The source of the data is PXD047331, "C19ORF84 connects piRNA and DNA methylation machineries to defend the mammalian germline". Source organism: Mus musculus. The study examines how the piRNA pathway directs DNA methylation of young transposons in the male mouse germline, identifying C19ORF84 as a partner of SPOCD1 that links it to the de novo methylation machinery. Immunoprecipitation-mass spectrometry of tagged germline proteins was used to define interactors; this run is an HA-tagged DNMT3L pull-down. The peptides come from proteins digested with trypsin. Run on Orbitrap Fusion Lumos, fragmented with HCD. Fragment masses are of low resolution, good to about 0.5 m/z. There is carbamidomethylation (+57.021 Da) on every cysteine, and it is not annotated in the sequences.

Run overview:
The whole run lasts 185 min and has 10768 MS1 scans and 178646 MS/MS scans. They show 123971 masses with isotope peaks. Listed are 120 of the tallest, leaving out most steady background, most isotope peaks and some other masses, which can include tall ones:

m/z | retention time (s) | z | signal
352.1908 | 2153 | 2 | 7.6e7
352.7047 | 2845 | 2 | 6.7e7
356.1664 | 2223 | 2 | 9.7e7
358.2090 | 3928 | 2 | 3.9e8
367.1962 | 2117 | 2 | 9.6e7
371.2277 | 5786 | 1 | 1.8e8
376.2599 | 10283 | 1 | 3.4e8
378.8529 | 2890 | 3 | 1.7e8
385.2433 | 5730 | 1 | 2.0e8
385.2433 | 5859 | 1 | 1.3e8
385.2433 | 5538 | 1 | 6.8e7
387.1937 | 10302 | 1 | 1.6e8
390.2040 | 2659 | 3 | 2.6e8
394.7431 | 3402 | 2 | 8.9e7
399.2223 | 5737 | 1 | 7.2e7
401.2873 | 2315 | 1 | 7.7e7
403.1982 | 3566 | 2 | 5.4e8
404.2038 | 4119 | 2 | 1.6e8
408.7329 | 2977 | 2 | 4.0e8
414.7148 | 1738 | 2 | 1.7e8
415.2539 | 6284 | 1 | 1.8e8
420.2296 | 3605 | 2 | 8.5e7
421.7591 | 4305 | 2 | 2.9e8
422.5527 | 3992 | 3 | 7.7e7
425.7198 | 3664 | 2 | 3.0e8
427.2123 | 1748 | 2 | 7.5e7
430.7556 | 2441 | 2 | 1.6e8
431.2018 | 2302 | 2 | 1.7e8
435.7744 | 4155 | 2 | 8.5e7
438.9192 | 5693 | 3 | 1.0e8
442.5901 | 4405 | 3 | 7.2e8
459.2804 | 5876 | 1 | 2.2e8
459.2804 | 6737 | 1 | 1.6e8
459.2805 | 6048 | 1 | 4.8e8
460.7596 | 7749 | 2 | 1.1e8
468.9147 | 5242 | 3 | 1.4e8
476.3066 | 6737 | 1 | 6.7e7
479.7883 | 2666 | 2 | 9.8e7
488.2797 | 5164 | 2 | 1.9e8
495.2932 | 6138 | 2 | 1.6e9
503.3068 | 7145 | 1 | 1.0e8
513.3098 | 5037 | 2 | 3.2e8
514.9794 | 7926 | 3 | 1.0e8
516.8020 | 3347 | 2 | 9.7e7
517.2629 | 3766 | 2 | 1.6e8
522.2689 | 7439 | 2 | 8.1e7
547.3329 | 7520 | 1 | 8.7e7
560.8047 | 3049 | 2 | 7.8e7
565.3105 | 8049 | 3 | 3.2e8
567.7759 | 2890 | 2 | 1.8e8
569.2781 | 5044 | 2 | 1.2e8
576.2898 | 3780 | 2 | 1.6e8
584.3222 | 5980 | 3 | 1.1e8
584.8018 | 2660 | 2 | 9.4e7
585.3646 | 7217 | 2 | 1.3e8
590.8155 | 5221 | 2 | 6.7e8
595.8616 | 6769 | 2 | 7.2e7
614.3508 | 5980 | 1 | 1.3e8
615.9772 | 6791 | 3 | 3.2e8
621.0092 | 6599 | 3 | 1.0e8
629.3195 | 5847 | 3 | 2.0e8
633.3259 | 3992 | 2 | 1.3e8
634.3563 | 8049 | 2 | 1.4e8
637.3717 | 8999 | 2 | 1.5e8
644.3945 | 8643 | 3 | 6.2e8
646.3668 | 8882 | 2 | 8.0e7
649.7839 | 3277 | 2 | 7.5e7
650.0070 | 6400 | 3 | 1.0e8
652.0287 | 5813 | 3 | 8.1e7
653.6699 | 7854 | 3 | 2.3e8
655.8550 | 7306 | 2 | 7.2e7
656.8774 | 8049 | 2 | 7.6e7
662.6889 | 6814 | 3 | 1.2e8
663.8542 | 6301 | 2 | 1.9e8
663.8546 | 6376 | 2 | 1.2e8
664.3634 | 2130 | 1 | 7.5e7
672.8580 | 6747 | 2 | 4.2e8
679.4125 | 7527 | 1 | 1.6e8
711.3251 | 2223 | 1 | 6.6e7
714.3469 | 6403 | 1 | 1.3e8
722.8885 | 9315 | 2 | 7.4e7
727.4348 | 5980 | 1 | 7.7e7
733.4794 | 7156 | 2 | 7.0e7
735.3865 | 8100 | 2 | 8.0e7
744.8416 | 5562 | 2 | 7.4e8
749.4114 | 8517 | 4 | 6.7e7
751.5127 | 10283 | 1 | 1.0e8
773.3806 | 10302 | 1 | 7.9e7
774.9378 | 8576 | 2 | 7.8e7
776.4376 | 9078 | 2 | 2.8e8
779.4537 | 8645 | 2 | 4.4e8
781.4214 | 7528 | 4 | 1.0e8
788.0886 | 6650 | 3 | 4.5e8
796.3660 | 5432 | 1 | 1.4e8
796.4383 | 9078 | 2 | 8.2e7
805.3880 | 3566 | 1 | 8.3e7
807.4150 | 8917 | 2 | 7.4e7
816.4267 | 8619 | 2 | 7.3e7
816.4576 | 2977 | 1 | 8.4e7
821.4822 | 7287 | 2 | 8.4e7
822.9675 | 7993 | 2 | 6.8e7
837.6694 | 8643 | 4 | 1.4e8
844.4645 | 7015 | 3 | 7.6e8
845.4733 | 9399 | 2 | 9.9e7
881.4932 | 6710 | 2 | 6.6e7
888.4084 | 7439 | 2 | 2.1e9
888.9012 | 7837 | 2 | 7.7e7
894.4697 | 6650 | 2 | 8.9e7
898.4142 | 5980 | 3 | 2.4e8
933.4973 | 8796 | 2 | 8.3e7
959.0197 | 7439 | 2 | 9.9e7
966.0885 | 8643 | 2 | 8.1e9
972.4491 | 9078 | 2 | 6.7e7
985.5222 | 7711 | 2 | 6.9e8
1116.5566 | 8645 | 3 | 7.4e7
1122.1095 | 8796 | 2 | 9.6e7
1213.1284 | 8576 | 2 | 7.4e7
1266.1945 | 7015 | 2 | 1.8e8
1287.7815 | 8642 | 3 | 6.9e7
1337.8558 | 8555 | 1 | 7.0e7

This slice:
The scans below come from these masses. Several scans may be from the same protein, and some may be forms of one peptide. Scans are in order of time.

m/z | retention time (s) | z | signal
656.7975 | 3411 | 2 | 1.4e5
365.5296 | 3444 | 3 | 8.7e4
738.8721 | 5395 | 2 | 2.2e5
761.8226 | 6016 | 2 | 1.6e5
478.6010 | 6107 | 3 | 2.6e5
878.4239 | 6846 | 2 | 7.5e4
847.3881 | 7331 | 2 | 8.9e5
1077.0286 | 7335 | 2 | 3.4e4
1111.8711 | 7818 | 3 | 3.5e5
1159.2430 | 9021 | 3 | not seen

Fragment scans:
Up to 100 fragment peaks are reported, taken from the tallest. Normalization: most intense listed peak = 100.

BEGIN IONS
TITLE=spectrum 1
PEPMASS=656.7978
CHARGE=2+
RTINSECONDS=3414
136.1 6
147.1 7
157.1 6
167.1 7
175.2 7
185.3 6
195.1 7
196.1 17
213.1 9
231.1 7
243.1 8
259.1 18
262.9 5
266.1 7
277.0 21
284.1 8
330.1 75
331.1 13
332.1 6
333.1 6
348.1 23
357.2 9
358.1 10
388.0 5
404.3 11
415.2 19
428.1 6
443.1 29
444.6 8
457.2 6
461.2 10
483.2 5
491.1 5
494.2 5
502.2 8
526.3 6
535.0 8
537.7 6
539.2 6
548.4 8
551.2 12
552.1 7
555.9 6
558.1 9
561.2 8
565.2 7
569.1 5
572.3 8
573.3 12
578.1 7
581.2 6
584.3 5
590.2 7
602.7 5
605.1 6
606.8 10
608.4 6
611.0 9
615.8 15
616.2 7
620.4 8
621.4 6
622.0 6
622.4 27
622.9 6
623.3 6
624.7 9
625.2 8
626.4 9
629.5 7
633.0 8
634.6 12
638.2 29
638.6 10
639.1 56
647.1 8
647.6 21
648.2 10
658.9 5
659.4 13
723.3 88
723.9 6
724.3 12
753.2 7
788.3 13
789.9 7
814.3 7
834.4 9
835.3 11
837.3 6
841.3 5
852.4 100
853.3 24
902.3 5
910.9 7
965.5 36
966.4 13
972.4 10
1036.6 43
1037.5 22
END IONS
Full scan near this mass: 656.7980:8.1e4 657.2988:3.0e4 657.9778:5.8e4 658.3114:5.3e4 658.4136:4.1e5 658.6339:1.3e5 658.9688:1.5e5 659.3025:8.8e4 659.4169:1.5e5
Ions assigned: y1 at 175.2, y3 at 404.3, y4 at 551.2, y5 at 622.4, y6 at 723.3, y7 at 852.4, y8 at 965.5, y9 at 1036.6, b2 at 277.0, b3 at 348.1, b4 at 461.2, b5 at 590.2, y1-H2O at 157.1, y7-H2O at 834.4, y7-NH3 at 835.3, b2-H2O at 259.1, b3-H2O at 330.1, b4-H2O at 443.1, b5-H2O at 572.3, y7+i at 853.3, y8+i at 966.4, y9+i at 1037.5
Potential peptides:
1. EM(+15.99)ALETAM(+15.99)TQR (very strong, 99%)
From: Tyrosine-protein phosphatase non-receptor type 13 (Ptpn13, Q64512)

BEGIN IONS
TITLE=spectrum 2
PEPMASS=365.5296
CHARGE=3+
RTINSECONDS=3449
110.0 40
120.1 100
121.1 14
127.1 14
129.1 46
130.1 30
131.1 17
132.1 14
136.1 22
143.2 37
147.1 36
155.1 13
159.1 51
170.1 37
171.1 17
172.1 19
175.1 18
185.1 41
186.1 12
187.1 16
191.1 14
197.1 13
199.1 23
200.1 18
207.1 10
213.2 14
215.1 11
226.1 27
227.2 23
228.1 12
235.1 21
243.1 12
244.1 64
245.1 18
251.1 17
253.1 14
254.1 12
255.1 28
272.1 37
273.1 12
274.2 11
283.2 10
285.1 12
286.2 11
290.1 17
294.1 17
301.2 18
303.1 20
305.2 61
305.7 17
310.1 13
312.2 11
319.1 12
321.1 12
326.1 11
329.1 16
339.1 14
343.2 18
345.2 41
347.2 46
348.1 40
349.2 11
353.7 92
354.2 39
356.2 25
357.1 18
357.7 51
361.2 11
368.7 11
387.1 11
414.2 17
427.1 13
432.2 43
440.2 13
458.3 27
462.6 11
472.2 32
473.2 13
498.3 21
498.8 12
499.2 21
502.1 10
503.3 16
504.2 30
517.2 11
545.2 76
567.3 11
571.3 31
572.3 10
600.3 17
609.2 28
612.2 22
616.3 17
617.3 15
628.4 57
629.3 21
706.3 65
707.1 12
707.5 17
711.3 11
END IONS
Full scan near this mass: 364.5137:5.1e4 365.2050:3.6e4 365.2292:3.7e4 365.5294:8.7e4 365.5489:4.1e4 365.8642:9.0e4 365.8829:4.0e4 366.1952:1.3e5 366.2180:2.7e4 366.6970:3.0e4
Ions assigned: y1 at 175.1, y2 at 272.1, y3 at 343.2, y4 at 472.2, y5 at 609.2, y5^2 at 305.2, y6 at 706.3, y6^2 at 353.7, y9^2 at 498.3, b5^2 at 244.1, b6^2 at 312.2, a2 at 143.2, H immonium at 110.0, F immonium at 120.1, y4+i at 473.2, y6+i at 707.1
Potential peptides:
1. VAAFPHEAPR (very strong, 99%)
From: Tyrosine-protein phosphatase non-receptor type 13 (Ptpn13, Q64512)

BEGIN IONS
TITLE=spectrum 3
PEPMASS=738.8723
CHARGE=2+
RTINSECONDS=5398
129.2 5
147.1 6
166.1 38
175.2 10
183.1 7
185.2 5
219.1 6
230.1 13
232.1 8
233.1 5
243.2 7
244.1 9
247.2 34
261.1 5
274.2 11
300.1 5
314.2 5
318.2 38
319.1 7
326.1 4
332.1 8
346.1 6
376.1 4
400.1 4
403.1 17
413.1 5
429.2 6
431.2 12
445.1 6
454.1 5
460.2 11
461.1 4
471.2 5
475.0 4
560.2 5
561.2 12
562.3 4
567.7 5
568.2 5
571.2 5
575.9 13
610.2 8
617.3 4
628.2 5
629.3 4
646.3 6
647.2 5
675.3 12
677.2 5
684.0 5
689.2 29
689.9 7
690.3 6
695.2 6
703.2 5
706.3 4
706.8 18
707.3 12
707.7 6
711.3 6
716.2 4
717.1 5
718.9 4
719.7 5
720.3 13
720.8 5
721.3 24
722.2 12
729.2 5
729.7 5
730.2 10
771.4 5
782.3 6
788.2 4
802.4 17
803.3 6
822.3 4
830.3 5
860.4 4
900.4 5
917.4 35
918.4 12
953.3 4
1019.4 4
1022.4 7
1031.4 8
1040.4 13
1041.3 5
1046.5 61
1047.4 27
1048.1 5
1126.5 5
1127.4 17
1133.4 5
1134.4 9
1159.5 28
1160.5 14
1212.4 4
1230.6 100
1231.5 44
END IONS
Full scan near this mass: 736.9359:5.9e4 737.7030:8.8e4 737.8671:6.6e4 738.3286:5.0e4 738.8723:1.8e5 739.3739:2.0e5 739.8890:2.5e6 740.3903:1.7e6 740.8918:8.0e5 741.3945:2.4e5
Ions assigned: y1 at 175.2, y2 at 274.2, y3 at 403.1, y4 at 460.2, y5 at 561.2, y6 at 689.2, y7 at 802.4, y8 at 917.4, y9 at 1046.5, y10 at 1159.5, y11 at 1230.6, b2 at 247.2, b3 at 318.2, b4 at 431.2, b5 at 560.2, b6 at 675.3, y8-NH3 at 900.4, b3-H2O at 300.1, b4-H2O at 413.1, a2 at 219.1, y4+i at 461.1, y5+i at 562.3, y7+i at 803.3, y8+i at 918.4, y9+i at 1047.4, y10+i at 1160.5, y11+i at 1231.5
Potential peptides:
1. VM(+15.99)ALEDIQTGEVR (very strong, 99%)
From: Tyrosine-protein phosphatase non-receptor type 13 (Ptpn13, Q64512)

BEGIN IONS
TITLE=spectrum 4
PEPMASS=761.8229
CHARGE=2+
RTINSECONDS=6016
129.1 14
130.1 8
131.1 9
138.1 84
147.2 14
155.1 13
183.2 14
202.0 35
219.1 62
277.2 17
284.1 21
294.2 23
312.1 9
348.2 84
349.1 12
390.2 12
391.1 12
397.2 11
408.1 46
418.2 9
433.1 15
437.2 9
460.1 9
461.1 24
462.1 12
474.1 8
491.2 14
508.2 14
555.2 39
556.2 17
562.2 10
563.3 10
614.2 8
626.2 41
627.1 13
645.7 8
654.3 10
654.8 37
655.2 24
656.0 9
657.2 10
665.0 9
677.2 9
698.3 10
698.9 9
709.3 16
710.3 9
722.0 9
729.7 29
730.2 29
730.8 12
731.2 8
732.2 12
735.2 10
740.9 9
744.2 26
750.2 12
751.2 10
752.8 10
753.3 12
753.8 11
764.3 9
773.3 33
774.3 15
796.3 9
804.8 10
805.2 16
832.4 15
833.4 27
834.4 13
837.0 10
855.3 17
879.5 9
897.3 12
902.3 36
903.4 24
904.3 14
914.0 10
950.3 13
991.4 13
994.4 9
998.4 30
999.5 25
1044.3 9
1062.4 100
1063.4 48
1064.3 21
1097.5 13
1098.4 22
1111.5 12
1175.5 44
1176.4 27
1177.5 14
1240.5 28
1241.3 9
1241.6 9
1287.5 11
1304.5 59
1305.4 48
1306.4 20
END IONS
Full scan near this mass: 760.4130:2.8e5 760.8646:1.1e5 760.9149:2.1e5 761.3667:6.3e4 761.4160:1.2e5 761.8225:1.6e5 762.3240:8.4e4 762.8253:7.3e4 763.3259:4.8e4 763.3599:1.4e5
Ions assigned: y1 at 147.2, y2 at 294.2, y3 at 408.1, y4 at 555.2, y5 at 626.2, y6 at 773.3, y7 at 902.3, y8 at 1062.4, y9 at 1175.5, y10 at 1304.5, b2 at 219.1, b3 at 348.2, b4 at 461.1, b6 at 750.2, b7 at 897.3, y3-H2O at 390.2, y3-NH3 at 391.1, y10-NH3 at 1287.5, b6-H2O at 732.2, b8-H2O at 950.3, b9-H2O at 1097.5, a4 at 433.1, p-H2O^2 at 752.8, y4+i at 556.2, y5+i at 627.1, y6+i at 774.3, y7+i at 903.4, y8+i at 1063.4, y9+i at 1176.4, y10+i at 1305.4
Potential peptides:
1. AM(+15.99)ELCEFAFNM(+15.99)K (very strong, 99%)
From: Mothers against decapentaplegic homolog 3 (Smad3, Q8BUN5)

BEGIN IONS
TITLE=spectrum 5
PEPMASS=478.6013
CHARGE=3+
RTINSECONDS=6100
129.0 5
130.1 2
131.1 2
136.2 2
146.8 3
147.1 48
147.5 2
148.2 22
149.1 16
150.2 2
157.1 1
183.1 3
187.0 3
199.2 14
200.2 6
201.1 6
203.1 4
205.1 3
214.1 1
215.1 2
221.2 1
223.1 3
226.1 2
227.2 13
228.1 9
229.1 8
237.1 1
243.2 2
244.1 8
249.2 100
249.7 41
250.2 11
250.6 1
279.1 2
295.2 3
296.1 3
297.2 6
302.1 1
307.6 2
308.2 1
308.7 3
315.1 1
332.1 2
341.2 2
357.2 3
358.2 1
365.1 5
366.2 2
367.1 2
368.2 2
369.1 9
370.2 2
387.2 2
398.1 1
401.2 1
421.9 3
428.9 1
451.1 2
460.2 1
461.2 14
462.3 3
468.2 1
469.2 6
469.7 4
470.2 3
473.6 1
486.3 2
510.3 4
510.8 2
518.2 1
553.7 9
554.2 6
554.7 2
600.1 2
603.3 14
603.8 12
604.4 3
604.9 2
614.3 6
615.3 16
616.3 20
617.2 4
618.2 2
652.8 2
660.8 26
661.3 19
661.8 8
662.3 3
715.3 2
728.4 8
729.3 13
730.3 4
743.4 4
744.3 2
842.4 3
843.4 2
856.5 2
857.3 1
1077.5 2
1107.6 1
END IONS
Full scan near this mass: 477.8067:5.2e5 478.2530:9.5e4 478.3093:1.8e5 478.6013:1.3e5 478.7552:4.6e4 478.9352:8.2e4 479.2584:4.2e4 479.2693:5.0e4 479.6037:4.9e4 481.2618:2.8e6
Ions assigned: y1 at 147.1, y2 at 244.1, y3 at 357.2, y5 at 615.3, y6 at 743.4, y7 at 856.5, y8^2 at 510.3, y9^2 at 553.7, y10^2 at 603.3, y11^2 at 660.8, b9 at 1077.5, y1-H2O at 129.0, y2-NH3 at 227.2, y4-NH3 at 469.2, a2 at 201.1, Y immonium at 136.2, y6+i at 744.3, y7+i at 857.3
Potential peptides:
1. LDVSYIKEELPK (very strong, 99%)
From: Tyrosine-protein phosphatase non-receptor type 13 (Ptpn13, Q64512)

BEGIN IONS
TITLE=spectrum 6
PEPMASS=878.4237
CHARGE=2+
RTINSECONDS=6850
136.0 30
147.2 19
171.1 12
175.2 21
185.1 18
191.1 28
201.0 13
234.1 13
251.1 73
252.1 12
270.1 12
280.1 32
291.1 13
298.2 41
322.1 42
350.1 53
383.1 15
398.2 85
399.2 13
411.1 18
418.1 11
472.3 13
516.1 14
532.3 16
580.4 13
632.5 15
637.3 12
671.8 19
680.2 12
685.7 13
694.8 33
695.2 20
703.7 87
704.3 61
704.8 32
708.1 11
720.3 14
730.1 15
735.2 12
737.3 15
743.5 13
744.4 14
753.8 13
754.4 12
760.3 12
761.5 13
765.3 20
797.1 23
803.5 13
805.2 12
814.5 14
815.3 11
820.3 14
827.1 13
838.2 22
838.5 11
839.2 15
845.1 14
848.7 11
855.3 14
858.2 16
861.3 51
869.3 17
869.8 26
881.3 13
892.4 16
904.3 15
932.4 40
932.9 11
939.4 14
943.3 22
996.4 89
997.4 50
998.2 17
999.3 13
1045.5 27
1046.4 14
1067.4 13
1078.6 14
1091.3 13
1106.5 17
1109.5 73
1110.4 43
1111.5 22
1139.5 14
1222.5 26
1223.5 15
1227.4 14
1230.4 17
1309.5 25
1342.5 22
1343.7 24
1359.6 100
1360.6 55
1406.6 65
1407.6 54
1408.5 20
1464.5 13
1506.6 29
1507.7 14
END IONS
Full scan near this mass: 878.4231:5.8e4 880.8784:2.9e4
Ions assigned: y1 at 175.2, y3 at 418.1, y6 at 737.3, y7 at 838.2, y8 at 939.4, y9 at 996.4, y10 at 1109.5, y11 at 1222.5, y12 at 1309.5, y13 at 1406.6, y13^2 at 703.7, y14^2 at 797.1, b2 at 350.1, b6 at 760.3, y6-NH3 at 720.3, y7-H2O at 820.3, b4-H2O at 516.1, a2 at 322.1, p-H2O^2 at 869.3, y9+i at 997.4, y10+i at 1110.4, y11+i at 1223.5, y13+i at 1407.6
Potential peptides:
1. YWPSILGTTTM(+15.99)ANER (very strong, 99%)
From: Tyrosine-protein phosphatase non-receptor type 13 (Ptpn13, Q64512)

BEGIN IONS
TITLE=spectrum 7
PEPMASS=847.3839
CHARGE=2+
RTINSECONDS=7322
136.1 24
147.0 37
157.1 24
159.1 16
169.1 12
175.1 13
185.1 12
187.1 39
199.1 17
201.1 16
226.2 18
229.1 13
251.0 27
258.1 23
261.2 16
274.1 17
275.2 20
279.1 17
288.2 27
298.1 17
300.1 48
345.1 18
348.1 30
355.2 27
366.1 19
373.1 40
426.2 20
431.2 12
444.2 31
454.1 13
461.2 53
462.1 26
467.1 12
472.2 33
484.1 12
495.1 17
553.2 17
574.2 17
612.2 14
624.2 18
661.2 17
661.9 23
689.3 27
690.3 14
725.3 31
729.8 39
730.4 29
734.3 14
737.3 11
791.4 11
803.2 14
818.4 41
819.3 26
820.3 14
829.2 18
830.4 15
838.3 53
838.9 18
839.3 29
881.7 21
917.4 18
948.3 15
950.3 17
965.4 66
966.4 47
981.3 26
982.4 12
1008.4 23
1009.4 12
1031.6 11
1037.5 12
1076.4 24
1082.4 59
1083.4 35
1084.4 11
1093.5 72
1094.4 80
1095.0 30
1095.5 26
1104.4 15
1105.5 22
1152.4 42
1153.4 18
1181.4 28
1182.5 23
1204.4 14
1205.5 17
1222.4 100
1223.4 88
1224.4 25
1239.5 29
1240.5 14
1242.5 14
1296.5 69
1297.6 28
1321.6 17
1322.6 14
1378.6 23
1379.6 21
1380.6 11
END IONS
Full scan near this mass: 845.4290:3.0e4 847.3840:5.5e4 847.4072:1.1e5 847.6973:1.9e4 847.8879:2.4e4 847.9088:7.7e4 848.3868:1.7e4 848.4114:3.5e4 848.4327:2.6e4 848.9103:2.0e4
Ions assigned: y1 at 147.0, y6 at 737.3, y8 at 981.3, y9 at 1082.4, y10 at 1181.4, b2 at 279.1, b3 at 366.1, b5 at 612.2, y2-NH3 at 229.1, b2-H2O at 261.2, b3-H2O at 348.1, b4-H2O at 495.1, a2 at 251.0, p-H2O^2 at 838.3, Y immonium at 136.1, y8+i at 982.4, y9+i at 1083.4, y10+i at 1182.5
Potential peptides:
1. DYSFVTEDNTFEVK (strong, 90%)
From: Tyrosine-protein phosphatase non-receptor type 13 (Ptpn13, Q64512)

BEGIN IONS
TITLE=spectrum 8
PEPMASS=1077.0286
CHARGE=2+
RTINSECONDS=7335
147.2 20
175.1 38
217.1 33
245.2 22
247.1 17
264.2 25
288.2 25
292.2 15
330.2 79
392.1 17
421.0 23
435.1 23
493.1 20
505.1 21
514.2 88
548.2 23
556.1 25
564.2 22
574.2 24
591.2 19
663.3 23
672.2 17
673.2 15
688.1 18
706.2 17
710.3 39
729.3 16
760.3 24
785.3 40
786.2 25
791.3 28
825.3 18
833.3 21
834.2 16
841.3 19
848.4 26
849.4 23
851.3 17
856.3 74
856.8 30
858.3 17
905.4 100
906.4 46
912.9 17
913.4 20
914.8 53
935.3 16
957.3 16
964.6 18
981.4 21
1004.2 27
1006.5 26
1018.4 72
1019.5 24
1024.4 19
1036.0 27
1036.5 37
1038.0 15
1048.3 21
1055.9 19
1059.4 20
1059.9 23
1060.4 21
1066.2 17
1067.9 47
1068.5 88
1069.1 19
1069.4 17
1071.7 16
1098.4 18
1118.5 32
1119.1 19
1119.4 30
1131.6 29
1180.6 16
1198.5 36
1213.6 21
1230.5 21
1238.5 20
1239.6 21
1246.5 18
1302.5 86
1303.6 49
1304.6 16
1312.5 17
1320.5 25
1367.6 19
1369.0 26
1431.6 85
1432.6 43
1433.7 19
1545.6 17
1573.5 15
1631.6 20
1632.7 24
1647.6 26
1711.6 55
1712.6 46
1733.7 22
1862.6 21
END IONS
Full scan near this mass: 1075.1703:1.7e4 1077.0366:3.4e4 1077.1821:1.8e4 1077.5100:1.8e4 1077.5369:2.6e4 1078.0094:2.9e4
Ions assigned: y1 at 175.1, y2 at 288.2, y3 at 435.1, y4 at 548.2, y5 at 663.3, y6 at 791.3, y7 at 905.4, y8 at 1018.4, y9 at 1131.6, y11 at 1302.5, y12 at 1431.6, y14 at 1631.6, b3 at 421.0, b7 at 851.3, b4-NH3 at 505.1, b5-H2O at 591.2, b7-H2O at 833.3, b11-H2O at 1230.5, a2 at 264.2, p-H2O^2 at 1067.9, y7+i at 906.4, y8+i at 1019.5, y11+i at 1303.6, y12+i at 1432.6, y14+i at 1632.7
Potential peptides:
1. QYETSLEGNLINQDIM(+15.99)LR (very strong, 99%)
From: Tyrosine-protein phosphatase non-receptor type 13 (Ptpn13, Q64512)

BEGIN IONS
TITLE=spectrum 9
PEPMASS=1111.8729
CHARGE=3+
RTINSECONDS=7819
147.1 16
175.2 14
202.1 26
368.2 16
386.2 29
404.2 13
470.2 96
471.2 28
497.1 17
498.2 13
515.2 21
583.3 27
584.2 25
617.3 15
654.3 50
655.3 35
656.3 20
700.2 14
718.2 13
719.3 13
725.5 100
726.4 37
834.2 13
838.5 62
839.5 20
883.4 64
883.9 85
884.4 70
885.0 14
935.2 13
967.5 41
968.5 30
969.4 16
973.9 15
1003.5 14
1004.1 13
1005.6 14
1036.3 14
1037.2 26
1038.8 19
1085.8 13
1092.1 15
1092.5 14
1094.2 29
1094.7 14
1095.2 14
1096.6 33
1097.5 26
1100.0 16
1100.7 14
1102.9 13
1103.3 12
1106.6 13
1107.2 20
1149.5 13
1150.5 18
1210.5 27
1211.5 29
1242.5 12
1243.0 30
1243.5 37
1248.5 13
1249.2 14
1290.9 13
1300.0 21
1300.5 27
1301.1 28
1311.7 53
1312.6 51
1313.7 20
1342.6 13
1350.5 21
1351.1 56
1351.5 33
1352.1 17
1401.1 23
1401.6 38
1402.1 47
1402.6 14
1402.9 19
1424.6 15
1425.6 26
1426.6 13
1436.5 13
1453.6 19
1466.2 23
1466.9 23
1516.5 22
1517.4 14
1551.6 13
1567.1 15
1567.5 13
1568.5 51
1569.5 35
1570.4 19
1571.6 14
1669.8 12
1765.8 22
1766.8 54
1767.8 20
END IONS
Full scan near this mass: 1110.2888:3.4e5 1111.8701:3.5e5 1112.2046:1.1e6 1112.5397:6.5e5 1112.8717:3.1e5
Ions assigned: y4 at 470.2, y5 at 583.3, y6 at 654.3, y7 at 725.5, y8 at 838.5, y9 at 967.5, y10 at 1096.6, y11 at 1210.5, y12 at 1311.7, y13 at 1424.6, y16 at 1765.8, y16^2 at 883.9, y20^2 at 1092.1, y21^2 at 1149.5, y23^2 at 1243.0, y24^2 at 1300.0, y25^2 at 1351.1, y26^2 at 1401.6, y28^2 at 1516.5, b2 at 202.1, b4 at 404.2, b10 at 1036.3, b14 at 1453.6, b15 at 1568.5, b23^2 at 1248.5, b4-H2O at 386.2, b5-H2O at 515.2, b7-NH3 at 718.2, b14-NH3 at 1436.5, y4+i at 471.2, y7+i at 726.4, y8+i at 839.5, y9+i at 968.5, y10+i at 1097.5, y12+i at 1312.6, b15+i at 1569.5
Potential peptides:
1. NSTTETTDGEDSSKDPPFLTNEELAALPVVR (very strong, 99%)
From: Tyrosine-protein phosphatase non-receptor type 13 (Ptpn13, Q64512)

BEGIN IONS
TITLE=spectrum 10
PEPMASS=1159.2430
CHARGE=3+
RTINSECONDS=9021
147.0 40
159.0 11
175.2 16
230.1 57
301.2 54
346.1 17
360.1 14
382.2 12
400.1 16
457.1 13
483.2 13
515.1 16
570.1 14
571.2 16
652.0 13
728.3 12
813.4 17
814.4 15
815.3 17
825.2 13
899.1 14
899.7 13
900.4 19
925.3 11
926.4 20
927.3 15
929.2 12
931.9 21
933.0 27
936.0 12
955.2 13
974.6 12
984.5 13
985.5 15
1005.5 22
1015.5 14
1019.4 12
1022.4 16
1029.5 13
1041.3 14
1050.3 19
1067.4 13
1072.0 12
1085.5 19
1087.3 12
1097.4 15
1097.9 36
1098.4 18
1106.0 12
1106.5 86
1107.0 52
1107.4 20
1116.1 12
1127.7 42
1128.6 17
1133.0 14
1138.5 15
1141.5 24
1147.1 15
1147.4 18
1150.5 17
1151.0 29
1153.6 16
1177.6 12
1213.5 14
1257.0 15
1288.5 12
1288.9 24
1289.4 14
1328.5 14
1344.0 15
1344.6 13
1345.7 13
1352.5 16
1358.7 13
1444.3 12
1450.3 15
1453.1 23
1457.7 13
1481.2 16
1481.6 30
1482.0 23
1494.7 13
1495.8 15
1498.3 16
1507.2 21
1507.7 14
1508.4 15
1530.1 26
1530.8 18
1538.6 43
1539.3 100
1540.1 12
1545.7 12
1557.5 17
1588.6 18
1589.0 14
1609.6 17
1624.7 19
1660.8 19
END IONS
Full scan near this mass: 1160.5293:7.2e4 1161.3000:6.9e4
Ions assigned: y1 at 175.2, y3 at 360.1, y9 at 1022.4, y10 at 1150.5, y14 at 1494.7, y15 at 1609.6, y23^2 at 1288.9, y26^2 at 1453.1, y27^2 at 1481.6, y28^2 at 1538.6, y29^2 at 1588.6, y31^3 at 1106.5, b2 at 159.0, b3 at 230.1, b4 at 301.2, b5 at 400.1, b6 at 515.1, b10 at 900.4, b5-H2O at 382.2, p-H2O^3 at 1153.6, y14+i at 1495.8
Potential peptides:
1. SAAAVDGSLQLLDIIHYVN(+0.98)GVSTQGM(+15.99)TLEDANR (weak, 55%)
2. SAAAVDGSLQLLDIIHYVNGVSTQGM(+15.99)TLEDANR with an M+1 precursor (very weak, 20%)
From: Tyrosine-protein phosphatase non-receptor type 13 (Ptpn13, Q64512), if the peptide is right

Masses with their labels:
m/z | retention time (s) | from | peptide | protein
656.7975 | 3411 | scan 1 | EM(+15.99)ALETAM(+15.99)TQR | Ptpn13
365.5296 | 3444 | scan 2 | VAAFPHEAPR | Ptpn13
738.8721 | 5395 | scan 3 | VM(+15.99)ALEDIQTGEVR | Ptpn13
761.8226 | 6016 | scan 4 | AM(+15.99)ELCEFAFNM(+15.99)K | Smad3
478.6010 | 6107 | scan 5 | LDVSYIKEELPK | Ptpn13
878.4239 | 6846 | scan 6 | YWPSILGTTTM(+15.99)ANER | Ptpn13
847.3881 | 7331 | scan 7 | DYSFVTEDNTFEVK | Ptpn13
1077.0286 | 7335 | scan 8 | QYETSLEGNLINQDIM(+15.99)LR | Ptpn13
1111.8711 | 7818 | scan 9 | NSTTETTDGEDSSKDPPFLTNEELAALPVVR | Ptpn13
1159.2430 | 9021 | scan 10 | SAAAVDGSLQLLDIIHYVN(+0.98)GVSTQGM(+15.99)TLEDANR (uncertain) | Ptpn13, if the peptide is right

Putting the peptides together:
- Scans 1, 2, 3, 5, 6, 7, 8 and 9: 8 peptides of Tyrosine-protein phosphatase non-receptor type 13 (Ptpn13, Q64512). These scans cover residues 455-472, 514-524, 731-742, 1480-1493, 1667-1676, 2122-2152, 2289-2303 and 2321-2333 of its 2453 residues. Scan 10 may belong here too.